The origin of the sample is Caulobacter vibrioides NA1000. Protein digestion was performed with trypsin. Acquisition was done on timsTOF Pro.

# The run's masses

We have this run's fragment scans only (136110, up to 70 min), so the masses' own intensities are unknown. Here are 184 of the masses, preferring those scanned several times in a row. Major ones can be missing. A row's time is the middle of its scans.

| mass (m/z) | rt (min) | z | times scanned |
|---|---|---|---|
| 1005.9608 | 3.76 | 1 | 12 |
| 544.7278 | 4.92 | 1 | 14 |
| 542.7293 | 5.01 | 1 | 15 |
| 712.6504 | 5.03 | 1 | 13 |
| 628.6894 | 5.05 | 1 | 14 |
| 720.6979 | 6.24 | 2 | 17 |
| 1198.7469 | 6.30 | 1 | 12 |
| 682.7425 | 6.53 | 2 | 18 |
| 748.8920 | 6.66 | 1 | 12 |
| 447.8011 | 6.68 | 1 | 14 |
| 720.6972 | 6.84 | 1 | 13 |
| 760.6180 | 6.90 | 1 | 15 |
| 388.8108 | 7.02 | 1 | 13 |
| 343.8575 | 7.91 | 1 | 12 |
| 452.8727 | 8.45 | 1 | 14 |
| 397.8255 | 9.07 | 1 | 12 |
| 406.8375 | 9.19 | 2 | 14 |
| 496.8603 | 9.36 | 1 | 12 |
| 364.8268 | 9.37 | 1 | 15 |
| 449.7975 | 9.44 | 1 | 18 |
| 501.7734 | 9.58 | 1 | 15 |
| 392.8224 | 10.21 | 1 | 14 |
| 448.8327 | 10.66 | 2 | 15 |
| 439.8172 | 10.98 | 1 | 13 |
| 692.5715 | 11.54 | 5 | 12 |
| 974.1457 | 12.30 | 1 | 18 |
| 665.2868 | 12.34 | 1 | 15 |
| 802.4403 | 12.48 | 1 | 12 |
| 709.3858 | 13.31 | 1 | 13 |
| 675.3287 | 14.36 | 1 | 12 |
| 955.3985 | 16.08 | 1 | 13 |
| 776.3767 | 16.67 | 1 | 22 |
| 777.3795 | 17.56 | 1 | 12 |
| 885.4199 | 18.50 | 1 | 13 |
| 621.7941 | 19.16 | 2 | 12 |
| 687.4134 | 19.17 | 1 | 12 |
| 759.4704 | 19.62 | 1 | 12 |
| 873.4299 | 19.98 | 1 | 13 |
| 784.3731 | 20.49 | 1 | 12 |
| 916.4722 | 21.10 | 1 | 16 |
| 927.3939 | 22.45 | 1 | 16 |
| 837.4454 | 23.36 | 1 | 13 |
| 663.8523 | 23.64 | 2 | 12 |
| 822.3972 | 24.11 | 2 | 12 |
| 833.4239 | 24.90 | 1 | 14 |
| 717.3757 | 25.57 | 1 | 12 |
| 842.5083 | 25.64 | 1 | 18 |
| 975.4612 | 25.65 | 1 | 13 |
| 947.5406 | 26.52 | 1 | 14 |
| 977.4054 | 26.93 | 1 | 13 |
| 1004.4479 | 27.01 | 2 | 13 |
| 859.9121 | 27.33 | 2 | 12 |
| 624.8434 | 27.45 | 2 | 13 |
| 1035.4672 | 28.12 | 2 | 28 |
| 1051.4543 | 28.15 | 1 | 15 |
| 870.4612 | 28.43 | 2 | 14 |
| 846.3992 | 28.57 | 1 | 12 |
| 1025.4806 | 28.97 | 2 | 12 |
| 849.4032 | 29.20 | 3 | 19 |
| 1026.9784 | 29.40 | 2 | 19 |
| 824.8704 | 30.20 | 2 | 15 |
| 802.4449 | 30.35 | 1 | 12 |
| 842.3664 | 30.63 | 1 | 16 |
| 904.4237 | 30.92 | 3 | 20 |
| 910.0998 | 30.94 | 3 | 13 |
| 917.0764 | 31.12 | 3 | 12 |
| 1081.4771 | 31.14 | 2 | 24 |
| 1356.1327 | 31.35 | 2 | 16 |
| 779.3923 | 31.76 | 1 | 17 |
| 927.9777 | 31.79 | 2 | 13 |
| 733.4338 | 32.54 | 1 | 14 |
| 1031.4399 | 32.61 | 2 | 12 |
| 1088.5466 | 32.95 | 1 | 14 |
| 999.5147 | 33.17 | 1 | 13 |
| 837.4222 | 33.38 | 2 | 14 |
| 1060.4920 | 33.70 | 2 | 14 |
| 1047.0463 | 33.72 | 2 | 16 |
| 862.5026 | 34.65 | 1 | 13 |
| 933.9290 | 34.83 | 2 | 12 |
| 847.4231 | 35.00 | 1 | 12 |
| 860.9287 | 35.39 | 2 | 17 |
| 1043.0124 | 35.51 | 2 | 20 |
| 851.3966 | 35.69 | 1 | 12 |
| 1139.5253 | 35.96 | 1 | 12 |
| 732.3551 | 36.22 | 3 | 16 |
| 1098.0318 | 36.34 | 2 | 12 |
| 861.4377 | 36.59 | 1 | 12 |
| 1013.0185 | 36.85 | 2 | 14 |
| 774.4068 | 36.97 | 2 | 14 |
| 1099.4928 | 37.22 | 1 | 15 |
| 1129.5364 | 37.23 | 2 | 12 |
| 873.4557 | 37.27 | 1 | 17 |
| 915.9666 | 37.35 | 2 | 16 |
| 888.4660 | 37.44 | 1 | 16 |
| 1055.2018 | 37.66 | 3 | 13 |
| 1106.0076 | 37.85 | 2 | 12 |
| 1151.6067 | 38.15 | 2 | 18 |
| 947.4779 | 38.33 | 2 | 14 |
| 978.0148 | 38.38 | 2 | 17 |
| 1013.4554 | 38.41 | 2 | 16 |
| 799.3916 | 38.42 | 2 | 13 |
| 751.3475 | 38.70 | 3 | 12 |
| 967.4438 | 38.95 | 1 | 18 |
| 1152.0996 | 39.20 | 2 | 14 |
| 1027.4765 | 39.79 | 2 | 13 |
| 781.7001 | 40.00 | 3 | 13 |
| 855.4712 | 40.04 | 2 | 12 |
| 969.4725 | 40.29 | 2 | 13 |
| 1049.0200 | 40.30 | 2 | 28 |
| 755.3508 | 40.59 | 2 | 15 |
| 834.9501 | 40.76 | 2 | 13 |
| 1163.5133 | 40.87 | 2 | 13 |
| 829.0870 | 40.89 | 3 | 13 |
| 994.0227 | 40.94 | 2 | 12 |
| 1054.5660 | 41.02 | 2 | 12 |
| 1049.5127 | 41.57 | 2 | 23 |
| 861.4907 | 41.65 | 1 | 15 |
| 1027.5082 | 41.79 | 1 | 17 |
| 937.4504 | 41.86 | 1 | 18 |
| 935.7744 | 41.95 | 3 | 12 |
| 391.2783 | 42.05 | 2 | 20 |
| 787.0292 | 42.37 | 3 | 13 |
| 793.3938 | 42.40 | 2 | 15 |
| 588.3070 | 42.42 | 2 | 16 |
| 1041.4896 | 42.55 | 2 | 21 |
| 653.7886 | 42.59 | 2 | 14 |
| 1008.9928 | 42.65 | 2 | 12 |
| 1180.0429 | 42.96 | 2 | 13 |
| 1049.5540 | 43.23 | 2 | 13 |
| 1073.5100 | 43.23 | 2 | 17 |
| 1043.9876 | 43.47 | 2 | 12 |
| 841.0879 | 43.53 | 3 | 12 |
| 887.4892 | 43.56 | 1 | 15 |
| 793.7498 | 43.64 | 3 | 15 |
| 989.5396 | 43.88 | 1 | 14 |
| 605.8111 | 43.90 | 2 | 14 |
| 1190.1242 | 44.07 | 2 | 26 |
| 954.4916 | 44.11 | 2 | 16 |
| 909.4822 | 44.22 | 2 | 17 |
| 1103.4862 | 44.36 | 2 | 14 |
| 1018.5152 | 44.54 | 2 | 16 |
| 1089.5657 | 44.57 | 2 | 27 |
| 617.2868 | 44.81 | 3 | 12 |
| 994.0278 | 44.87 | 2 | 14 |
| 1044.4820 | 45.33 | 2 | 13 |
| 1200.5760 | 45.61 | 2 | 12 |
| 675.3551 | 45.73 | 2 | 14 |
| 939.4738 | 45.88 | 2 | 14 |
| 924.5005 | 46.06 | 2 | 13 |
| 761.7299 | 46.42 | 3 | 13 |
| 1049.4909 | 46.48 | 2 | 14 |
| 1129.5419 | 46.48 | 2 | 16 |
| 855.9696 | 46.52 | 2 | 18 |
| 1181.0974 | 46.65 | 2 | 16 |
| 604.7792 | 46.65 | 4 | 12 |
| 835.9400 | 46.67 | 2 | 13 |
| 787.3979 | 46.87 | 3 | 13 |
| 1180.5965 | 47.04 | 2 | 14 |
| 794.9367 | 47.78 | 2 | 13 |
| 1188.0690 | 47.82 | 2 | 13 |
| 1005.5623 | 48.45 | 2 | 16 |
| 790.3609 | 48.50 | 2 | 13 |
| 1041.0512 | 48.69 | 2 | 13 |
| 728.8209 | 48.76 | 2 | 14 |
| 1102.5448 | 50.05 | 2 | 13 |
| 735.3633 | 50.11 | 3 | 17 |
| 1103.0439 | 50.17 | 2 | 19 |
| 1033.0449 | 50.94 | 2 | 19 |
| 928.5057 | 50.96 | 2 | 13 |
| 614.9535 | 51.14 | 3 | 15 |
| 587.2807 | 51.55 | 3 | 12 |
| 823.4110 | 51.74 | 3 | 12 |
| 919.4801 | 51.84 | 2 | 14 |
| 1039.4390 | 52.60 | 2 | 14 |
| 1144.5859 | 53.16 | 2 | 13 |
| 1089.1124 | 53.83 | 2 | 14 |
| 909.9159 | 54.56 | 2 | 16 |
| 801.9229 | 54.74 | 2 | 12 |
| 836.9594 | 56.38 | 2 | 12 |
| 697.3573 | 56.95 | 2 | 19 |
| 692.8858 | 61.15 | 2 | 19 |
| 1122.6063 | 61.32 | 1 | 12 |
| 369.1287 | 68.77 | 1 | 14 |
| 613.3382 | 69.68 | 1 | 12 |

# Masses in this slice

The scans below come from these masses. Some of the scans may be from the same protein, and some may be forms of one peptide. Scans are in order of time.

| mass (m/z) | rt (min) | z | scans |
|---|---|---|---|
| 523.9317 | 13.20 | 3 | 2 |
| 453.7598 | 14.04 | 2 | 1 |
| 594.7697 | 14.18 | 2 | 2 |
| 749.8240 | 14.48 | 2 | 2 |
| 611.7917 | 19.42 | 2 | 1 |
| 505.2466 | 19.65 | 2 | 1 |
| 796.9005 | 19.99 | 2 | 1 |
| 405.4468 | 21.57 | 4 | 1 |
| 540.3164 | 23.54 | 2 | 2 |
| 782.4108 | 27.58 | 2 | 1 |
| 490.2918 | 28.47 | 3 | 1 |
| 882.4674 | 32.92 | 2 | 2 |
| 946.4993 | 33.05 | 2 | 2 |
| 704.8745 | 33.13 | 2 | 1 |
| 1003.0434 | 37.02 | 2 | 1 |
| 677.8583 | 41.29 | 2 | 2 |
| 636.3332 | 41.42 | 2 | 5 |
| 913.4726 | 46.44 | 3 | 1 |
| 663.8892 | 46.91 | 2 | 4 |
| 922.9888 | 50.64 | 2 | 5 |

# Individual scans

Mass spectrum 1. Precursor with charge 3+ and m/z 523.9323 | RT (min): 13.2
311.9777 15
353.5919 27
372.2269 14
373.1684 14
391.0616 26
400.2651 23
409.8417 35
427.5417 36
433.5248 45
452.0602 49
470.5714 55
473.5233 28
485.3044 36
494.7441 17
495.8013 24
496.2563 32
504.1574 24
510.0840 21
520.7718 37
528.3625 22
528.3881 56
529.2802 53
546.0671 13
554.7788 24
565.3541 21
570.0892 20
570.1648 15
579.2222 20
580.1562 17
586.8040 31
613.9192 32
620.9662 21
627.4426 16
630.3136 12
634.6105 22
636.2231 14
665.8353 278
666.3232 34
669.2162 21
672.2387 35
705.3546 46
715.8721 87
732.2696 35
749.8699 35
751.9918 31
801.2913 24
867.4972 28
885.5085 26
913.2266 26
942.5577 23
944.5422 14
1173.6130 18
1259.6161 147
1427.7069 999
Top hit: AAPASDDGEEVKKPR, probability 99%
From: DUF4167 domain-containing protein (CCNA_00920, A0A0H3C6N5)
What each peak is:
ion	m/z
y13	1427.7069
y12^2	665.8353
y11	1259.6161
y9^2	529.2802
y13-H2O^2	705.3546
y9-NH3^2	520.7718
EVKK internal	485.3044
y14^2	749.8699
y10^2	586.8040
y7-H2O	867.4972
y7	885.5085
y3	400.2651
y4	528.3625
y5	627.4426
y11^2	630.3136

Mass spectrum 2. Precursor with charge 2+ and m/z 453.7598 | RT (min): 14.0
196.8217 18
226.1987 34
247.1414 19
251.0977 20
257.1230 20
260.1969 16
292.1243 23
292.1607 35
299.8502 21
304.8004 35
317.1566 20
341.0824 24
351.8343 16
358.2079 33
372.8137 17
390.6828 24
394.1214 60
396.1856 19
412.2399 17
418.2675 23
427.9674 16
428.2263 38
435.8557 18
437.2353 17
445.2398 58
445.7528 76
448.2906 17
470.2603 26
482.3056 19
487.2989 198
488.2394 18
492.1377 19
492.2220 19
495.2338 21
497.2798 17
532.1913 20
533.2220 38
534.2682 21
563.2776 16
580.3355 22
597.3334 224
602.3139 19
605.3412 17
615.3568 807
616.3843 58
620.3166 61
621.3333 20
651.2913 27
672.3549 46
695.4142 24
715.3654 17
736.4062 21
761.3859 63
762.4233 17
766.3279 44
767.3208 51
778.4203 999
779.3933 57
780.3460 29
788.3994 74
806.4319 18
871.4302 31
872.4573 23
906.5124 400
Top hit: KYQQLAR, probability 55%
From: DUF4167 domain-containing protein (CCNA_00920, A0A0H3C6N5), if the peptide is right
What each peak is:
ion	m/z
y6	778.4203
y5	615.3568
precursor	906.5124
y4	487.2989
y6-NH3	761.3859
precursor-NH3^2	445.2398
b2	292.1607
QQ internal	257.1230
b6-NH3	715.3654

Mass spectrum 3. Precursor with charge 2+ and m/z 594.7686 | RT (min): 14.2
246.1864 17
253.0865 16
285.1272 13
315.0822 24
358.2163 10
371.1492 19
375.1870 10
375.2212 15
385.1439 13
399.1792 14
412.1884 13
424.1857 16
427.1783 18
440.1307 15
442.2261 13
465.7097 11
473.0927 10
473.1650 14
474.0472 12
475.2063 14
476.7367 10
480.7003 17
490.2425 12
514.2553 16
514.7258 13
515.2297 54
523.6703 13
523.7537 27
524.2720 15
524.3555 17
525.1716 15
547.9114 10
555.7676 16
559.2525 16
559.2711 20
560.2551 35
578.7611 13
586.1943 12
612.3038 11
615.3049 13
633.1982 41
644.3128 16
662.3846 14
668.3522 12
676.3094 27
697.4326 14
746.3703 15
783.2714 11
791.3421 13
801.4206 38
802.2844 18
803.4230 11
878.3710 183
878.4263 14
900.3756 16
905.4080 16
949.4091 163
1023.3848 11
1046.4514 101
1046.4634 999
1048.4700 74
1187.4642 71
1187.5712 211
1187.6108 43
Compared with scan 1, this peptide measures about 381.25 Da lighter. Moved by the same mass, divided by the ion's charge: scan 1's y11 to 878.3710 (y8 here), y12^2 to 475.2063 (y9^2 here), y13 to 1046.4634 (y10 here), y14^2 to 559.2525 (y11^2 here).
Top hit: AAPASDDGEEVK, probability 99%
From: DUF4167 domain-containing protein (CCNA_00920, A0A0H3C6N5)
What each peak is:
ion	m/z
y10	1046.4634
y8	878.3710
y9	949.4091
y10-NH3^2	515.2297
y6	676.3094
y11^2	559.2525
y3	375.2212
y9^2	475.2063
y7	791.3421
y10-H2O^2	514.7258

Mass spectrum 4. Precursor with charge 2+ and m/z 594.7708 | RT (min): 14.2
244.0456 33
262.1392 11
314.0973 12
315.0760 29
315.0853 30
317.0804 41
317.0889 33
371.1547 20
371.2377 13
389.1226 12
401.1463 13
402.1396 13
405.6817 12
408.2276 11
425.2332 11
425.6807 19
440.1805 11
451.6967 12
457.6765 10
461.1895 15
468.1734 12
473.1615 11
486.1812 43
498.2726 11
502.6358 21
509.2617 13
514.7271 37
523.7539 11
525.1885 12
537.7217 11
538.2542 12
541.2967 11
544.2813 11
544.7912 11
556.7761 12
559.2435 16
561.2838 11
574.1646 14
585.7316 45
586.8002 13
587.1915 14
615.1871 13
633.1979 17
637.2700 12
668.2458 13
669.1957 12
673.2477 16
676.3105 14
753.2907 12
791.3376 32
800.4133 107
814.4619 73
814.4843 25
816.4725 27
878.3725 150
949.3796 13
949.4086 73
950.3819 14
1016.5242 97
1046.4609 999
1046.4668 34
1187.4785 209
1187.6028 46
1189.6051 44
Same precursor as scan 3 and at about the same time. Shared peaks include that scan's y6, y7, y8, y9, y10 and y11^2.
Top hit: AAPASDDGEEVK, probability 99%
From: DUF4167 domain-containing protein (CCNA_00920, A0A0H3C6N5)
What each peak is:
ion	m/z
y10	1046.4609
y8	878.3725
y9	949.4086
PASDD internal	486.1812
y10-H2O^2	514.7271
y7	791.3376
PASD internal	371.1547
y11^2	559.2435
y6	676.3105
y5	561.2838

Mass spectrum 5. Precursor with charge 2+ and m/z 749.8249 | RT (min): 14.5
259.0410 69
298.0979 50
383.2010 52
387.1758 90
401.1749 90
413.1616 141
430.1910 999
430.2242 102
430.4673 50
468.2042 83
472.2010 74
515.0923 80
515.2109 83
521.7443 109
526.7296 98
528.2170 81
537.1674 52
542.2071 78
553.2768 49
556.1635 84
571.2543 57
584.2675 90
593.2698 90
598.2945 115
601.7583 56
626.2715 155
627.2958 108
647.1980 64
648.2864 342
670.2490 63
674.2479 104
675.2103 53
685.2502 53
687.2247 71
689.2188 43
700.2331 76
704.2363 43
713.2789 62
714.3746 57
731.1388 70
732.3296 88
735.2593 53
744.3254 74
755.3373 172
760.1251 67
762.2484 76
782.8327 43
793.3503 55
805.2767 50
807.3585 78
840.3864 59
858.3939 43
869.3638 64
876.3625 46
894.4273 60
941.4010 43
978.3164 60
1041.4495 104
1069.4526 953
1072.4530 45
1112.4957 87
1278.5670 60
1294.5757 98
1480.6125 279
Top hit: DDRPAAEGEQPQGE, probability 65%
From: DUF4167 domain-containing protein (CCNA_00920, A0A0H3C6N5), if the peptide is right
What each peak is:
ion	m/z
y4	430.1910
b10	1069.4526
b7	755.3373
b12	1294.5757
y11	1112.4957
y7	744.3254
b9	941.4010

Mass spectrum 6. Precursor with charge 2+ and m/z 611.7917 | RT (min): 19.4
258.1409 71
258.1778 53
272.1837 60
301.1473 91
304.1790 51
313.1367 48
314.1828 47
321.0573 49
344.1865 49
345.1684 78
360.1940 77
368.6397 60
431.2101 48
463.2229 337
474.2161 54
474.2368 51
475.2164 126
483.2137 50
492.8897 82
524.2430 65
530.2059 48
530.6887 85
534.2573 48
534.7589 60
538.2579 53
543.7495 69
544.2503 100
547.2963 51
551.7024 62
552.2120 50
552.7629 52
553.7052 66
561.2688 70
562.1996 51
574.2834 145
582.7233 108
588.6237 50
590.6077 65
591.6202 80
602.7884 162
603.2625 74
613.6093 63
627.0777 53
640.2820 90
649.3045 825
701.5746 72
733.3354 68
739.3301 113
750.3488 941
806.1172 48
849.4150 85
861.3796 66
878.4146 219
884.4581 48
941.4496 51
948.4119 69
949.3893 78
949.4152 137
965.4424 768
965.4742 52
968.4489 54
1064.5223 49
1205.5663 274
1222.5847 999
Top hit: TGVSQTWSNSR, probability 99%
From: 17 kDa surface antigen (CCNA_00359, A0A0H3C5P3)
What each peak is:
ion	m/z
precursor	1222.5847
y6	750.3488
y5	649.3045
y8	965.4424
y4	463.2229
y7	878.4146
precursor-H2O^2	602.7884
b6	574.2834
b3	258.1409
y10^2	561.2688
y8-NH3	948.4119
y6-NH3	733.3354
y7-NH3	861.3796
y9-NH3^2	524.2430
y8-H2O^2	474.2161
y10-NH3^2	552.7629
y9	1064.5223

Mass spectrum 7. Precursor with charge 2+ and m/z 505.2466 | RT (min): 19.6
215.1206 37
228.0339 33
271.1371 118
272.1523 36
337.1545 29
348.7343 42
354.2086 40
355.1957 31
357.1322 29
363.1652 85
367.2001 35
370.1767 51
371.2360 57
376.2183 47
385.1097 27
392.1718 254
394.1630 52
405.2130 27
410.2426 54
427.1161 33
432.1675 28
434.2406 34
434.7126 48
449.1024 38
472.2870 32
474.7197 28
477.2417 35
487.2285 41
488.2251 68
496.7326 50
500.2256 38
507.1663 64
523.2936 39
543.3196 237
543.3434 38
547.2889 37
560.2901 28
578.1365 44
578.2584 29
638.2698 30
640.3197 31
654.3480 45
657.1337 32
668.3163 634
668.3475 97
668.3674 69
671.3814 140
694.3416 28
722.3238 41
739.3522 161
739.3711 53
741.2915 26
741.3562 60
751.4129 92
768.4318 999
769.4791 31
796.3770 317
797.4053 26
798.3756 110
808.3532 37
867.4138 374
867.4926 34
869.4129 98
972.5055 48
Top hit: AAAGAYIGC[+57.0215]R, probability 99%
From: 17 kDa surface antigen (CCNA_00359, A0A0H3C5P3)
What each peak is:
ion	m/z
y5	668.3163
y8	867.4138
y7	796.3770
y3	392.1718
y6	739.3522
b4	271.1371
AGAY internal	363.1652
y4-NH3	488.2251
y6^2	370.1767
precursor-NH3^2	496.7326
b6-H2O	487.2285
y6-NH3	722.3238
GAYI internal	405.2130

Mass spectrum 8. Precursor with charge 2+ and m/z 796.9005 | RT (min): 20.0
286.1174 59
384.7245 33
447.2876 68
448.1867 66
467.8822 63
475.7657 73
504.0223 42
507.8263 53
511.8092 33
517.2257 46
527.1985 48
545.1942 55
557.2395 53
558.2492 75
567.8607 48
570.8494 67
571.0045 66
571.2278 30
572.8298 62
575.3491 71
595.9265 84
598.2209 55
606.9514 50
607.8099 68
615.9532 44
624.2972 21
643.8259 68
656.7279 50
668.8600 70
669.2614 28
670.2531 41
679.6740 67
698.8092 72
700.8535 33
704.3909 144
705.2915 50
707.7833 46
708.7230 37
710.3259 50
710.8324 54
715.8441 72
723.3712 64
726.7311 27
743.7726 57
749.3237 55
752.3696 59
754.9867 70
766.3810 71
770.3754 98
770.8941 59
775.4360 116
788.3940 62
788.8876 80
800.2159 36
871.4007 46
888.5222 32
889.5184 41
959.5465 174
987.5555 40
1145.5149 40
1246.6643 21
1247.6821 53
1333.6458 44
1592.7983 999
Top hit: MQSTDAALAEQATKK, probability 99%
From: 17 kDa surface antigen (CCNA_00359, A0A0H3C5P3)
What each peak is:
ion	m/z
precursor	1592.7983
y9	959.5465
y6	704.3909
y7	775.4360
y5	575.3491
y4	447.2876
b4	448.1867
precursor-NH3^2	788.3940
b5-H2O	545.1942
b7	705.2915
b9-H2O	871.4007
y8	888.5222
y12	1246.6643

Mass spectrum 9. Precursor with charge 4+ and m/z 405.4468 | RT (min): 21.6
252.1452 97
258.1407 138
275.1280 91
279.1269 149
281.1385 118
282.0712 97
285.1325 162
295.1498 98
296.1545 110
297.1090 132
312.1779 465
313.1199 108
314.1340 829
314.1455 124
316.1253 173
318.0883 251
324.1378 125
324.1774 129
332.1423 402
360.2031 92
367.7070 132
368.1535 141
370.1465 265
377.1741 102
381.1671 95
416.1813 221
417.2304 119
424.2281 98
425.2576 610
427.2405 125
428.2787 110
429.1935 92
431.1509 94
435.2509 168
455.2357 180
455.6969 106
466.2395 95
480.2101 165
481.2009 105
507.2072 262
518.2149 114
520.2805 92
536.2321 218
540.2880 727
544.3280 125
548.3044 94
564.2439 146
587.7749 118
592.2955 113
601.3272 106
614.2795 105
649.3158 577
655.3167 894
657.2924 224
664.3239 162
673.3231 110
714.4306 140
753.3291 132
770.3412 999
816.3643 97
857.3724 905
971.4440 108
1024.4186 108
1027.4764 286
Top hit: IGHHFGLSDDDIHR, probability 99%
From: Acetylglutamate kinase (CCNA_03597, A0A0H3CCM0)
What each peak is:
ion	m/z
y6	770.3412
y7	857.3724
y5	655.3167
y4	540.2880
y3	425.2576
b6	649.3158
y2	312.1779
y9	1027.4764
HFGL internal	455.2357
HF internal	285.1325
y10^2	587.7749
b5	592.2955
DDIH internal	481.2009
y13^4	377.1741
y2-NH3	295.1498
y7^2	429.1935

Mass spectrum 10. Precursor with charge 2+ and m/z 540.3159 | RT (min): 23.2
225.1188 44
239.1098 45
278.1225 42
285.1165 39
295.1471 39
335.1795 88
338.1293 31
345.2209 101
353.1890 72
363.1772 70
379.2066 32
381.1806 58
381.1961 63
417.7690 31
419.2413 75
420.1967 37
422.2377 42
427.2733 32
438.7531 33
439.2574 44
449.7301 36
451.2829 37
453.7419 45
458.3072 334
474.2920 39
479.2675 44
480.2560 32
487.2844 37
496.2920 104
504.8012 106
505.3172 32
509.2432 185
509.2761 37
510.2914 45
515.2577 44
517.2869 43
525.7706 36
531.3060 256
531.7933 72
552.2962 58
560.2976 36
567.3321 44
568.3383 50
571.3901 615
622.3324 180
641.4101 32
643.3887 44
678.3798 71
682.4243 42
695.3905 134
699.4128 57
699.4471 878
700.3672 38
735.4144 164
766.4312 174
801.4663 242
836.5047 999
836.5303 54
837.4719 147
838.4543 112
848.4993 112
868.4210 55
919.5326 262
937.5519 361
Top hit: AATHQLLIGR, probability 99%
From: Alpha/beta hydrolase family protein (CCNA_03409, A0A0H3CD12)
What each peak is:
ion	m/z
y7	836.5047
y6	699.4471
y5	571.3901
y8	937.5519
y4	458.3072
y8-H2O	919.5326
precursor-H2O^2	531.3060
b5	509.2432
b6	622.3324
b7	735.4144
b8	848.4993
y9^2	504.8012
y9-NH3^2	496.2920
y3	345.2209
a4	353.1890
precursor-NH3^2	531.7933
b4-H2O	363.1772
b4	381.1806
y6-NH3	682.4243
HQL internal	379.2066
THQL internal	480.2560

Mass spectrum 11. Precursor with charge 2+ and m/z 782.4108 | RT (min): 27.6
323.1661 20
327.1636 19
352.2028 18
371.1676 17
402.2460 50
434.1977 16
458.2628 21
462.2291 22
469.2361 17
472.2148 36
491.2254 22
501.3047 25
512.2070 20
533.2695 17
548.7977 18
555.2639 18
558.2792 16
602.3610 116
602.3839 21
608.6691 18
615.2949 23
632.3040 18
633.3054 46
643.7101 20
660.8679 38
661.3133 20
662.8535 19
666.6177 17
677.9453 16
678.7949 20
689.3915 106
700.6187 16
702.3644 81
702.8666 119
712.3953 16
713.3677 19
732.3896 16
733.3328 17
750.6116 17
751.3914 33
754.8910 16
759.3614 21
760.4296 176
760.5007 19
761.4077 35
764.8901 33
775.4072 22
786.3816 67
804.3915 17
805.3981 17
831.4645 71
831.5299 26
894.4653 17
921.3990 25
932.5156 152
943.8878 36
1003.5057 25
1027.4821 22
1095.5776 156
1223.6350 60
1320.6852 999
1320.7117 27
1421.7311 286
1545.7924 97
Top hit: AATPGAYTAASTVNLR, probability 99%
From: 17 kDa surface antigen (CCNA_00359, A0A0H3C5P3)
What each peak is:
ion	m/z
y13	1320.6852
y14	1421.7311
y7	760.4296
y10	1095.5776
y9	932.5156
y14-NH3^2	702.8666
y5	602.3610
y6	689.3915
y14-H2O^2	702.3644
y8	831.4645
b9-H2O	786.3816
y12	1223.6350
y3	402.2460
b4-H2O	323.1661
ATPG internal	327.1636
b7	632.3040
b6	469.2361
b9	804.3915
b9 M+1	805.3981

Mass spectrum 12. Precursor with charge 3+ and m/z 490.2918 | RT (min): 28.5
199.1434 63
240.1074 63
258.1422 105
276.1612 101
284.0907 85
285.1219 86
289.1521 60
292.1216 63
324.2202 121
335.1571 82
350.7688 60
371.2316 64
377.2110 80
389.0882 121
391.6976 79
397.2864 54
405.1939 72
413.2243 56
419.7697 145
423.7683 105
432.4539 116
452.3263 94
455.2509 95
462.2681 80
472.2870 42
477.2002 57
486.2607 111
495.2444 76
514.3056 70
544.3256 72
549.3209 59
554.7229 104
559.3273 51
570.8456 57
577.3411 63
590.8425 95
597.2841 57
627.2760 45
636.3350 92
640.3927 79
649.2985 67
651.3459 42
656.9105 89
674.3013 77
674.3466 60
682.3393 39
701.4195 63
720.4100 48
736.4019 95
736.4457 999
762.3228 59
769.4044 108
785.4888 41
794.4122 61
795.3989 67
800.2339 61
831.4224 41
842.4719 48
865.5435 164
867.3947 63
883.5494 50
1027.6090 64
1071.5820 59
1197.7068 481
Top hit: ASIGLYKPLIHTR, probability 99%
From: Alpha/beta hydrolase family protein (CCNA_03409, A0A0H3CD12)
What each peak is:
ion	m/z
y6	736.4457
y10	1197.7068
SIG internal	258.1422
y7-H2O^2	423.7683
y10-NH3^2	590.8425
GLYK internal	462.2681
y8^2	514.3056
y8	1027.6090
y9^2	570.8456
y3	413.2243
b9^2	472.2870

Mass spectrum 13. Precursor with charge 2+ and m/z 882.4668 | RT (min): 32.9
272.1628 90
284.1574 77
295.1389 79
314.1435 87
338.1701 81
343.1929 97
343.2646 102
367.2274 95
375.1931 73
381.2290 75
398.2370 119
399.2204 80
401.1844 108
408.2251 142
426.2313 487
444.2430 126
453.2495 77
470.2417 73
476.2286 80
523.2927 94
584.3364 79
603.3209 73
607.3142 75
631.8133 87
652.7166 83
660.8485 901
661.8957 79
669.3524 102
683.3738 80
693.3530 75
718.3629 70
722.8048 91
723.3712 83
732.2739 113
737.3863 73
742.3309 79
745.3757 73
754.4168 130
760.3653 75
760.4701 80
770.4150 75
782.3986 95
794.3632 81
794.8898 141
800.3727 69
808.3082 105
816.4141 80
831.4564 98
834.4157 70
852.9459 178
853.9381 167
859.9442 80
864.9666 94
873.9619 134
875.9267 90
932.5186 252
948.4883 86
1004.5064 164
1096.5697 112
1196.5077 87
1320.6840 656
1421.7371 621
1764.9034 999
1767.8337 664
Compared with scan 11, the neutral mass is about 200.11 Da heavier. Recurring here: that scan's y8, y9, y13 and y14. Moved by the same mass: that scan's b6 to 669.3524 (b8 here), b9 to 1004.5064 (b11 here).
Top hit: SLAATPGAYTAASTVNLR, probability 90%
From: 17 kDa surface antigen (CCNA_00359, A0A0H3C5P3)
What each peak is:
ion	m/z
y13^2	660.8485
y13	1320.6840
y14	1421.7371
b5-H2O	426.2313
y9	932.5186
b11	1004.5064
precursor-NH3^2	873.9619
b5	444.2430
b8	669.3524
y8	831.4564
b4	343.1929
y16^2	782.3986
b6-H2O	523.2927
b3	272.1628
y12-H2O^2	603.3209

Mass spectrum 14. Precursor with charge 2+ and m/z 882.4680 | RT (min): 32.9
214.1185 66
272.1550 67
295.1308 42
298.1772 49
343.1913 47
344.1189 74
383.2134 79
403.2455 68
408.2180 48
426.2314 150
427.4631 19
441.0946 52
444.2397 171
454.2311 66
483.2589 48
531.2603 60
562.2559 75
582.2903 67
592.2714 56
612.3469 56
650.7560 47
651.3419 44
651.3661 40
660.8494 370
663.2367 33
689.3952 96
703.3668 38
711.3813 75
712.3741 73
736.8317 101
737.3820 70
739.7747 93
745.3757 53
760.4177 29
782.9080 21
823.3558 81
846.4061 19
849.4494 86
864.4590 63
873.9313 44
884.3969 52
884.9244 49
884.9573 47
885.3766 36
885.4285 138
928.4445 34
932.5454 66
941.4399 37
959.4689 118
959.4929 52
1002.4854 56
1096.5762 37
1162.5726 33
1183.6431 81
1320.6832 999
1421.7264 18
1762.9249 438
The same precursor as scan 13 and at about the same time. The peaks in common include that scan's b3, b4, b5, y13, y13^2 and y14.
Top hit: SLAATPGAYTAASTVNLR, probability 70%
From: 17 kDa surface antigen (CCNA_00359, A0A0H3C5P3), if the peptide is right
What each peak is:
ion	m/z
y13	1320.6832
y13^2	660.8494
b5	444.2397
b5-H2O	426.2314
y6	689.3952
y14^2	711.3813
b3	272.1550
b4	343.1913
b8-H2O	651.3419
b13	1162.5726
y7	760.4177
y14	1421.7264

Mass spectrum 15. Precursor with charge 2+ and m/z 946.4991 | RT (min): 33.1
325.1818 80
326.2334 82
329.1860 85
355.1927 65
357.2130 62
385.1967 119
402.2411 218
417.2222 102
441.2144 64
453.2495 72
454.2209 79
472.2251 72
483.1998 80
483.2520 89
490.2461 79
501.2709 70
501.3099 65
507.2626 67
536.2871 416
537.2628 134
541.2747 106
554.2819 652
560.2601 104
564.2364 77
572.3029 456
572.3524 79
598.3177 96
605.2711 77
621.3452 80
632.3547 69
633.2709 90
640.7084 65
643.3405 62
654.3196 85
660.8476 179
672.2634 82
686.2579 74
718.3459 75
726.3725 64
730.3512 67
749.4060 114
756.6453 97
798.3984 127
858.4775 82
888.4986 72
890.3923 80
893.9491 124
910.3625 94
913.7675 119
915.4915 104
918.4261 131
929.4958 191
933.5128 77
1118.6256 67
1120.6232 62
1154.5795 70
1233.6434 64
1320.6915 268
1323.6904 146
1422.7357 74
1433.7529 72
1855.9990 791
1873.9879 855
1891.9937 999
Top hit: QSLAATPGAYTAASTVNLR, probability 45%
From: 17 kDa surface antigen (CCNA_00359, A0A0H3C5P3), if the peptide is right
What each peak is:
ion	m/z
precursor	1891.9937
b6	572.3029
y13	1320.6915
y3	402.2411
y13^2	660.8476
y9-NH3	915.4915
b3	329.1860
b5-NH3	454.2209
b5-H2O	453.2495
y4	501.3099
b8	726.3725

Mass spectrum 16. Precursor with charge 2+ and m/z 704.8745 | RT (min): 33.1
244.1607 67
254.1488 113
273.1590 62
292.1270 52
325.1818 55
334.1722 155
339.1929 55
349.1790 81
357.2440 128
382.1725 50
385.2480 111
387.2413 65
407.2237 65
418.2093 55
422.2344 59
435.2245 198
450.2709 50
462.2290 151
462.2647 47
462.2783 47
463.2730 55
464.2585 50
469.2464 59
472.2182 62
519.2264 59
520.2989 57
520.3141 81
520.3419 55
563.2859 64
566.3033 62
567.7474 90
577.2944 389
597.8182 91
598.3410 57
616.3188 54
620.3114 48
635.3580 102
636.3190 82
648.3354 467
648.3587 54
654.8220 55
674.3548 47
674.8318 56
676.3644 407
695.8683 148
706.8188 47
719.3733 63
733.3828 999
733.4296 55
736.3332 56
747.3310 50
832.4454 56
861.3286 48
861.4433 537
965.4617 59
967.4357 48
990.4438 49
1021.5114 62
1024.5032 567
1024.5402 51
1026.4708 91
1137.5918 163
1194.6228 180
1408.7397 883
Top hit: LTGLYQGVDLSSR, probability 99%
From: Acetylglutamate kinase (CCNA_03597, A0A0H3CCM0)
What each peak is:
ion	m/z
b7	733.3828
precursor	1408.7397
y9	1024.5032
y8	861.4433
y12^2	648.3354
b6	676.3644
y5	577.2944
TGLY internal	435.2245
y11	1194.6228
y10	1137.5918
precursor-H2O^2	695.8683
b3-H2O	254.1488
b4	385.2480
y11^2	597.8182
y3	349.1790
b8	832.4454
YQ internal	292.1270
y4	462.2647

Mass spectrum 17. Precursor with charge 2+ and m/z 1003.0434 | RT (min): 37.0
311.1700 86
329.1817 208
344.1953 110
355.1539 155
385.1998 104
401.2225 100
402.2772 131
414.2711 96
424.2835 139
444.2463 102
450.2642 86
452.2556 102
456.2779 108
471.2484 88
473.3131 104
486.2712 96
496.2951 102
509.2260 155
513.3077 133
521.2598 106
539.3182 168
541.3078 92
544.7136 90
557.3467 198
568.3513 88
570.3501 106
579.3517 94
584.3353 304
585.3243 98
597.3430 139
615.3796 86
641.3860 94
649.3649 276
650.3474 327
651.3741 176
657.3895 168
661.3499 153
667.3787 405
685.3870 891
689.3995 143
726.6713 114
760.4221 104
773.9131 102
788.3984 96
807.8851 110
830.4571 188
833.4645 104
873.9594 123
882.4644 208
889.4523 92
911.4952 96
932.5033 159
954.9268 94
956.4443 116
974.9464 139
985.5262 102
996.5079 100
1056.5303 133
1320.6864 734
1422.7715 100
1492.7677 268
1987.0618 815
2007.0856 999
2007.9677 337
Compared with scan 13, the neutral mass is about 241.15 Da heavier. Recurring here: that scan's y9 and y13. Moved by the same mass: that scan's b3 to 513.3077 (b5 here), b4 to 584.3353 (b6 here), b5 to 685.3870 (b7 here).
Top hit: LQSLAATPGAYTAASTVNLR, probability 90%
From: 17 kDa surface antigen (CCNA_00359, A0A0H3C5P3)
What each peak is:
ion	m/z
b7	685.3870
y13	1320.6864
b7-H2O	667.3787
b6	584.3353
y15	1492.7677
b3	329.1817
y18^2	882.4644
a7	657.3895
y9	932.5033
y6	689.3995
b5	513.3077
b11-NH3	1056.5303
y18-NH3^2	873.9594
y7	760.4221
y5-NH3	585.3243
b3-H2O	311.1700

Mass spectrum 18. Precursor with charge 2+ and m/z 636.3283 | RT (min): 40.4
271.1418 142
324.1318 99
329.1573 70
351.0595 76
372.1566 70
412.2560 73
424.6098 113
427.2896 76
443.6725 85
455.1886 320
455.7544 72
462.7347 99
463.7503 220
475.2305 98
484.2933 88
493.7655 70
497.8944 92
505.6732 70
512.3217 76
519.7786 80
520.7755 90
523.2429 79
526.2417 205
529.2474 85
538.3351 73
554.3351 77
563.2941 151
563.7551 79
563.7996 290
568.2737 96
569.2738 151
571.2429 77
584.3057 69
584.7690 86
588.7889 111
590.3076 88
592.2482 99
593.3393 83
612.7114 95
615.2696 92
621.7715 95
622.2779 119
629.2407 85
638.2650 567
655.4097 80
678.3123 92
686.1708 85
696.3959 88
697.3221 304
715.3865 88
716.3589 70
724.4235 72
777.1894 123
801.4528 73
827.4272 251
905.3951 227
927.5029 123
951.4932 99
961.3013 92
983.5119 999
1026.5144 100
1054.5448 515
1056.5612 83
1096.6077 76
Top hit: NEQTLGALVGAAAG, probability 60%
From: 17 kDa surface antigen (CCNA_00359, A0A0H3C5P3), if the peptide is right
What each peak is:
ion	m/z
b10	983.5119
b11	1054.5448
b4-H2O	455.1886
b7-NH3	697.3221
b8	827.4272
y4-H2O	271.1418
b5-H2O	568.2737
b3	372.1566

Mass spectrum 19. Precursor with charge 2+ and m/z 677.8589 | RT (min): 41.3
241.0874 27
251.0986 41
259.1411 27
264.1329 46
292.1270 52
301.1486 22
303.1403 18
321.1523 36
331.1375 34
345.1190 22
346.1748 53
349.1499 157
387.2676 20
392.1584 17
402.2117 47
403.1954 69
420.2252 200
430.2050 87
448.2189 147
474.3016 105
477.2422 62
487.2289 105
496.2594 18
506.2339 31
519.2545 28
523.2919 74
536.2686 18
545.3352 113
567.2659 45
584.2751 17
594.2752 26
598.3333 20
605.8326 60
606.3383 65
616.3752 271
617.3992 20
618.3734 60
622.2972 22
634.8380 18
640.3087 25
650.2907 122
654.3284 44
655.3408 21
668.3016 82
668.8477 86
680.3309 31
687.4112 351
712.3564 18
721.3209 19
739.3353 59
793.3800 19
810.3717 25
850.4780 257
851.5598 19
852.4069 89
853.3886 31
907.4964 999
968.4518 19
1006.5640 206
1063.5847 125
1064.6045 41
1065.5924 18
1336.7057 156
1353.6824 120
Top hit: SGFGVGYAAASLVR, probability 99%
From: 17 kDa surface antigen (CCNA_00359, A0A0H3C5P3)
What each peak is:
ion	m/z
y9	907.4964
y7	687.4112
y6	616.3752
y8	850.4780
y10	1006.5640
a5	420.2252
b4	349.1499
b5	448.2189
y11	1063.5847
b7-H2O	650.2907
y5	545.3352
y4	474.3016
b6-H2O	487.2289
b5-H2O	430.2050
precursor-H2O^2	668.8477
b7	668.3016
y11-H2O^2	523.2919
y12^2 M+1	606.3383
y12^2	605.8326
b8	739.3353
b3	292.1270
a3	264.1329
a4	321.1523
b4-H2O	331.1375
a7	640.3087
b9	810.3717
AAAS internal	301.1486
y3	387.2676
b11	968.4518
b8-H2O	721.3209

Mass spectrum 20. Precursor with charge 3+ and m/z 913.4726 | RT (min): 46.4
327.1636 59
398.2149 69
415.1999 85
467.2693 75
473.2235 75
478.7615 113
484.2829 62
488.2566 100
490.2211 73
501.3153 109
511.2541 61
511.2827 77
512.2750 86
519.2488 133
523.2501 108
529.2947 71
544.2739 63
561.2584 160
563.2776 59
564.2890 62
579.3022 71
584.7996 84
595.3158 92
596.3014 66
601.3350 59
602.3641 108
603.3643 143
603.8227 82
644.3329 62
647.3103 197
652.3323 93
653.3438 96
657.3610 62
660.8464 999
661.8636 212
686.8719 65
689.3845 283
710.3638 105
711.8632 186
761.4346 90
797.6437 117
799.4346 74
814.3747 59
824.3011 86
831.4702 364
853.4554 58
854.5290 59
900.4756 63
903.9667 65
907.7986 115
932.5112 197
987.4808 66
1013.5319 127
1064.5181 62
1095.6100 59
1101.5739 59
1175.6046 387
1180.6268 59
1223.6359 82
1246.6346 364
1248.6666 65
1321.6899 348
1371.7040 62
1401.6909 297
Compared with scan 17, the neutral mass is about 733.32 Da heavier. Recurring here: that scan's y6 and y9. Shifted by that mass: that scan's b5 to 1246.6346 (b12 here).
Top hit: YAQGVQSLQSLAATPGAYTAASTVNLR, probability 90%
From: 17 kDa surface antigen (CCNA_00359, A0A0H3C5P3)
What each peak is:
ion	m/z
y13^2	660.8464
b11	1175.6046
y8	831.4702
b12	1246.6346
b14-NH3	1401.6909
y6	689.3845
b6	647.3103
y9	932.5112
b5	519.2488
precursor-NH3^3	907.7986
y4	501.3153
y5	602.3641
y13-NH3^2	652.3323
y12	1223.6359
y4-NH3	484.2829
ATPG internal	327.1636
y22-H2O^2	1101.5739

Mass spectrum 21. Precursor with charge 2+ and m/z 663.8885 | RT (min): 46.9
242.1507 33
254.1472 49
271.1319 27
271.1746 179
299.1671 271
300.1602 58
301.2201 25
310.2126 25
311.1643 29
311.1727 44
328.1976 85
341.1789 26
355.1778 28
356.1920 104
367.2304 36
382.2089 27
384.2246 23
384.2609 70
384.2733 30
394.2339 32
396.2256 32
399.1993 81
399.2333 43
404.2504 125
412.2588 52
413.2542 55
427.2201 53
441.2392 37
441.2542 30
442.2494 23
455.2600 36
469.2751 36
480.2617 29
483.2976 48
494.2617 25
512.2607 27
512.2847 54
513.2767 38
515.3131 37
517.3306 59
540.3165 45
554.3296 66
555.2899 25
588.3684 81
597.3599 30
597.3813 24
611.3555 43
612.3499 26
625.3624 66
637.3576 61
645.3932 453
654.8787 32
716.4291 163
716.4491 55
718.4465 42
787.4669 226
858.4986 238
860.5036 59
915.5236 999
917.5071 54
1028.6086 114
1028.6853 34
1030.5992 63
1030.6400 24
Top hit: GGALIGAAAGALLGSK, probability 99%
From: 17 kDa surface antigen (CCNA_00359, A0A0H3C5P3)
What each peak is:
ion	m/z
y11	915.5236
y7	645.3932
b4	299.1671
y10	858.4986
y9	787.4669
a4	271.1746
y8	716.4291
y4	404.2504
y12	1028.6086
y6	588.3684
a5	384.2609
y5	517.3306
b5	412.2588
b7	540.3165
b8	611.3555
b6	469.2751
GAL internal	242.1507
y9^2	394.2339
precursor-H2O^2	654.8787

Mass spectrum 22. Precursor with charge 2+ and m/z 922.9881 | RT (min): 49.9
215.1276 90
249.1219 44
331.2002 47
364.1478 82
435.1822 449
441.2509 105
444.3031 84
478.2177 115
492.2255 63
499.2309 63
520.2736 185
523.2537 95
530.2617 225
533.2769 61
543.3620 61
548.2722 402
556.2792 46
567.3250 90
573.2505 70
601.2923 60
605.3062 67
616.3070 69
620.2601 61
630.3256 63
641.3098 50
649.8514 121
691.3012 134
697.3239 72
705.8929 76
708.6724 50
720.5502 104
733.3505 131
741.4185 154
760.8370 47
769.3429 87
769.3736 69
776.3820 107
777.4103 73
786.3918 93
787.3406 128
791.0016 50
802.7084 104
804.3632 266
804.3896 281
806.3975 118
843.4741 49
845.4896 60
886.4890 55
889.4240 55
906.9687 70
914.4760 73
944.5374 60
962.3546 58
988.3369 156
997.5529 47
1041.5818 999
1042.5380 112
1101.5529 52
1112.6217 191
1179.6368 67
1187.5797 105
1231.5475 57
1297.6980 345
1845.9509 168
Top hit: TFDAIGQAPTGGWVLVGR, probability 99%
From: 17 kDa surface antigen (CCNA_00359, A0A0H3C5P3)
What each peak is:
ion	m/z
y10	1041.5818
b4	435.1822
b5	548.2722
y13	1297.6980
b8	804.3896
b5-H2O	530.2617
y11	1112.6217
a5	520.2736
y15^2	741.4185
b7	733.3505
b8-H2O	786.3918
b3	364.1478
y14^2	705.8929
precursor-NH3^2	914.4760
PTGGW internal	499.2309
y5	543.3620
y9	944.5374
y8	843.4741
b2	249.1219

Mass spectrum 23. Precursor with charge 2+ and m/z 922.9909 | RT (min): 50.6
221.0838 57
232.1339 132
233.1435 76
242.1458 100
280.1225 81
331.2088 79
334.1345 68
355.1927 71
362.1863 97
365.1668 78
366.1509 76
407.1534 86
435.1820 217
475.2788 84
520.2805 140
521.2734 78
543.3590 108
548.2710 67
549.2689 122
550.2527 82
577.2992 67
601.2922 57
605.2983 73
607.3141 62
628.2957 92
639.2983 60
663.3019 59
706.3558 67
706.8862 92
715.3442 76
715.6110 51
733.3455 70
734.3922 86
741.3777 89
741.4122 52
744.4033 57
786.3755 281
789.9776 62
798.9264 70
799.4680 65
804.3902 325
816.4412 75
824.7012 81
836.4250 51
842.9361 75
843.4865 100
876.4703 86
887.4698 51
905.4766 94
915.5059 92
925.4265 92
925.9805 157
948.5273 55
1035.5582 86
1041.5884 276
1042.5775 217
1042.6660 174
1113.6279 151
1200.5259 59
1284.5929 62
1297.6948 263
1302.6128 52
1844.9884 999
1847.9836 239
The same precursor as scan 22. The peaks in common include that scan's b5, b7, b8, y5, y8, y10, y13 and y15^2.
Top hit: TFDAIGQAPTGGWVLVGR, probability 99%
From: 17 kDa surface antigen (CCNA_00359, A0A0H3C5P3)
What each peak is:
ion	m/z
b8	804.3902
b8-H2O	786.3755
y10	1041.5884
y13	1297.6948
b4	435.1820
y5	543.3590
y8	843.4865
y3	331.2088
b7-H2O	715.3442
b6	605.2983
b7	733.3455
y16^2	798.9264
b5	548.2710
a6	577.2992
b13-H2O	1284.5929
y15^2	741.4122
b13	1302.6128

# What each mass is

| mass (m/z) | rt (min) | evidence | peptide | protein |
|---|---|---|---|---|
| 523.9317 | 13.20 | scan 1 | AAPASDDGEEVKKPR | DUF4167 domain-containing protein (A0A0H3C6N5) |
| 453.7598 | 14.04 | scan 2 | KYQQLAR (uncertain) | DUF4167 domain-containing protein (A0A0H3C6N5), if the peptide is right |
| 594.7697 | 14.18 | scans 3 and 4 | AAPASDDGEEVK | DUF4167 domain-containing protein (A0A0H3C6N5) |
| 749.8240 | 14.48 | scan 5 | DDRPAAEGEQPQGE (uncertain) | DUF4167 domain-containing protein (A0A0H3C6N5), if the peptide is right |
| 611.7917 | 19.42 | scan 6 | TGVSQTWSNSR | 17 kDa surface antigen (A0A0H3C5P3) |
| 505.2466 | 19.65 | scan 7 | AAAGAYIGC[+57.0215]R | 17 kDa surface antigen (A0A0H3C5P3) |
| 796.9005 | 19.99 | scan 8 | MQSTDAALAEQATKK | 17 kDa surface antigen (A0A0H3C5P3) |
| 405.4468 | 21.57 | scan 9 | IGHHFGLSDDDIHR | Acetylglutamate kinase (A0A0H3CCM0) |
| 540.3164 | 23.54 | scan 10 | AATHQLLIGR | Alpha/beta hydrolase family protein (A0A0H3CD12) |
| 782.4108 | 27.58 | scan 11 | AATPGAYTAASTVNLR | 17 kDa surface antigen (A0A0H3C5P3) |
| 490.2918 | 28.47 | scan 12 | ASIGLYKPLIHTR | Alpha/beta hydrolase family protein (A0A0H3CD12) |
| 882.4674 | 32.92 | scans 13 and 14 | SLAATPGAYTAASTVNLR | 17 kDa surface antigen (A0A0H3C5P3) |
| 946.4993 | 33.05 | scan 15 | QSLAATPGAYTAASTVNLR (only a guess) | 17 kDa surface antigen (A0A0H3C5P3), if the peptide is right |
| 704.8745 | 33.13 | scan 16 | LTGLYQGVDLSSR | Acetylglutamate kinase (A0A0H3CCM0) |
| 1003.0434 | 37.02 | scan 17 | LQSLAATPGAYTAASTVNLR | 17 kDa surface antigen (A0A0H3C5P3) |
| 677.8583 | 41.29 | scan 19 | SGFGVGYAAASLVR | 17 kDa surface antigen (A0A0H3C5P3) |
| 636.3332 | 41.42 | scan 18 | NEQTLGALVGAAAG (uncertain) | 17 kDa surface antigen (A0A0H3C5P3), if the peptide is right |
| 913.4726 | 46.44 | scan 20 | YAQGVQSLQSLAATPGAYTAASTVNLR | 17 kDa surface antigen (A0A0H3C5P3) |
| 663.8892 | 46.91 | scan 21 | GGALIGAAAGALLGSK | 17 kDa surface antigen (A0A0H3C5P3) |
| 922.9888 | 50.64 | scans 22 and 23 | TFDAIGQAPTGGWVLVGR | 17 kDa surface antigen (A0A0H3C5P3) |

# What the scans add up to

- Scans 1, 3 and 4: 2 peptides of DUF4167 domain-containing protein (CCNA_00920, A0A0H3C6N5). These scans cover residues 333-347 of its 370 residues. Scans 2 and 5 may belong here too.
- Scans 6, 7, 8, 11, 13, 17, 19, 20, 21, 22 and 23: 10 peptides of 17 kDa surface antigen (CCNA_00359, A0A0H3C5P3). These scans cover residues 51-66, 84-108, 112-122, 147-173 and 191-222 of its 265 residues. Scans 14, 15 and 18 may belong here too.
- Scans 9 and 16: 2 peptides of Acetylglutamate kinase (CCNA_03597, A0A0H3CCM0). These scans cover residues 60-72 and 115-128 of its 133 residues.
- Scans 10 and 12: 2 peptides of Alpha/beta hydrolase family protein (CCNA_03409, A0A0H3CD12). These scans cover residues 188-200 and 289-298 of its 318 residues.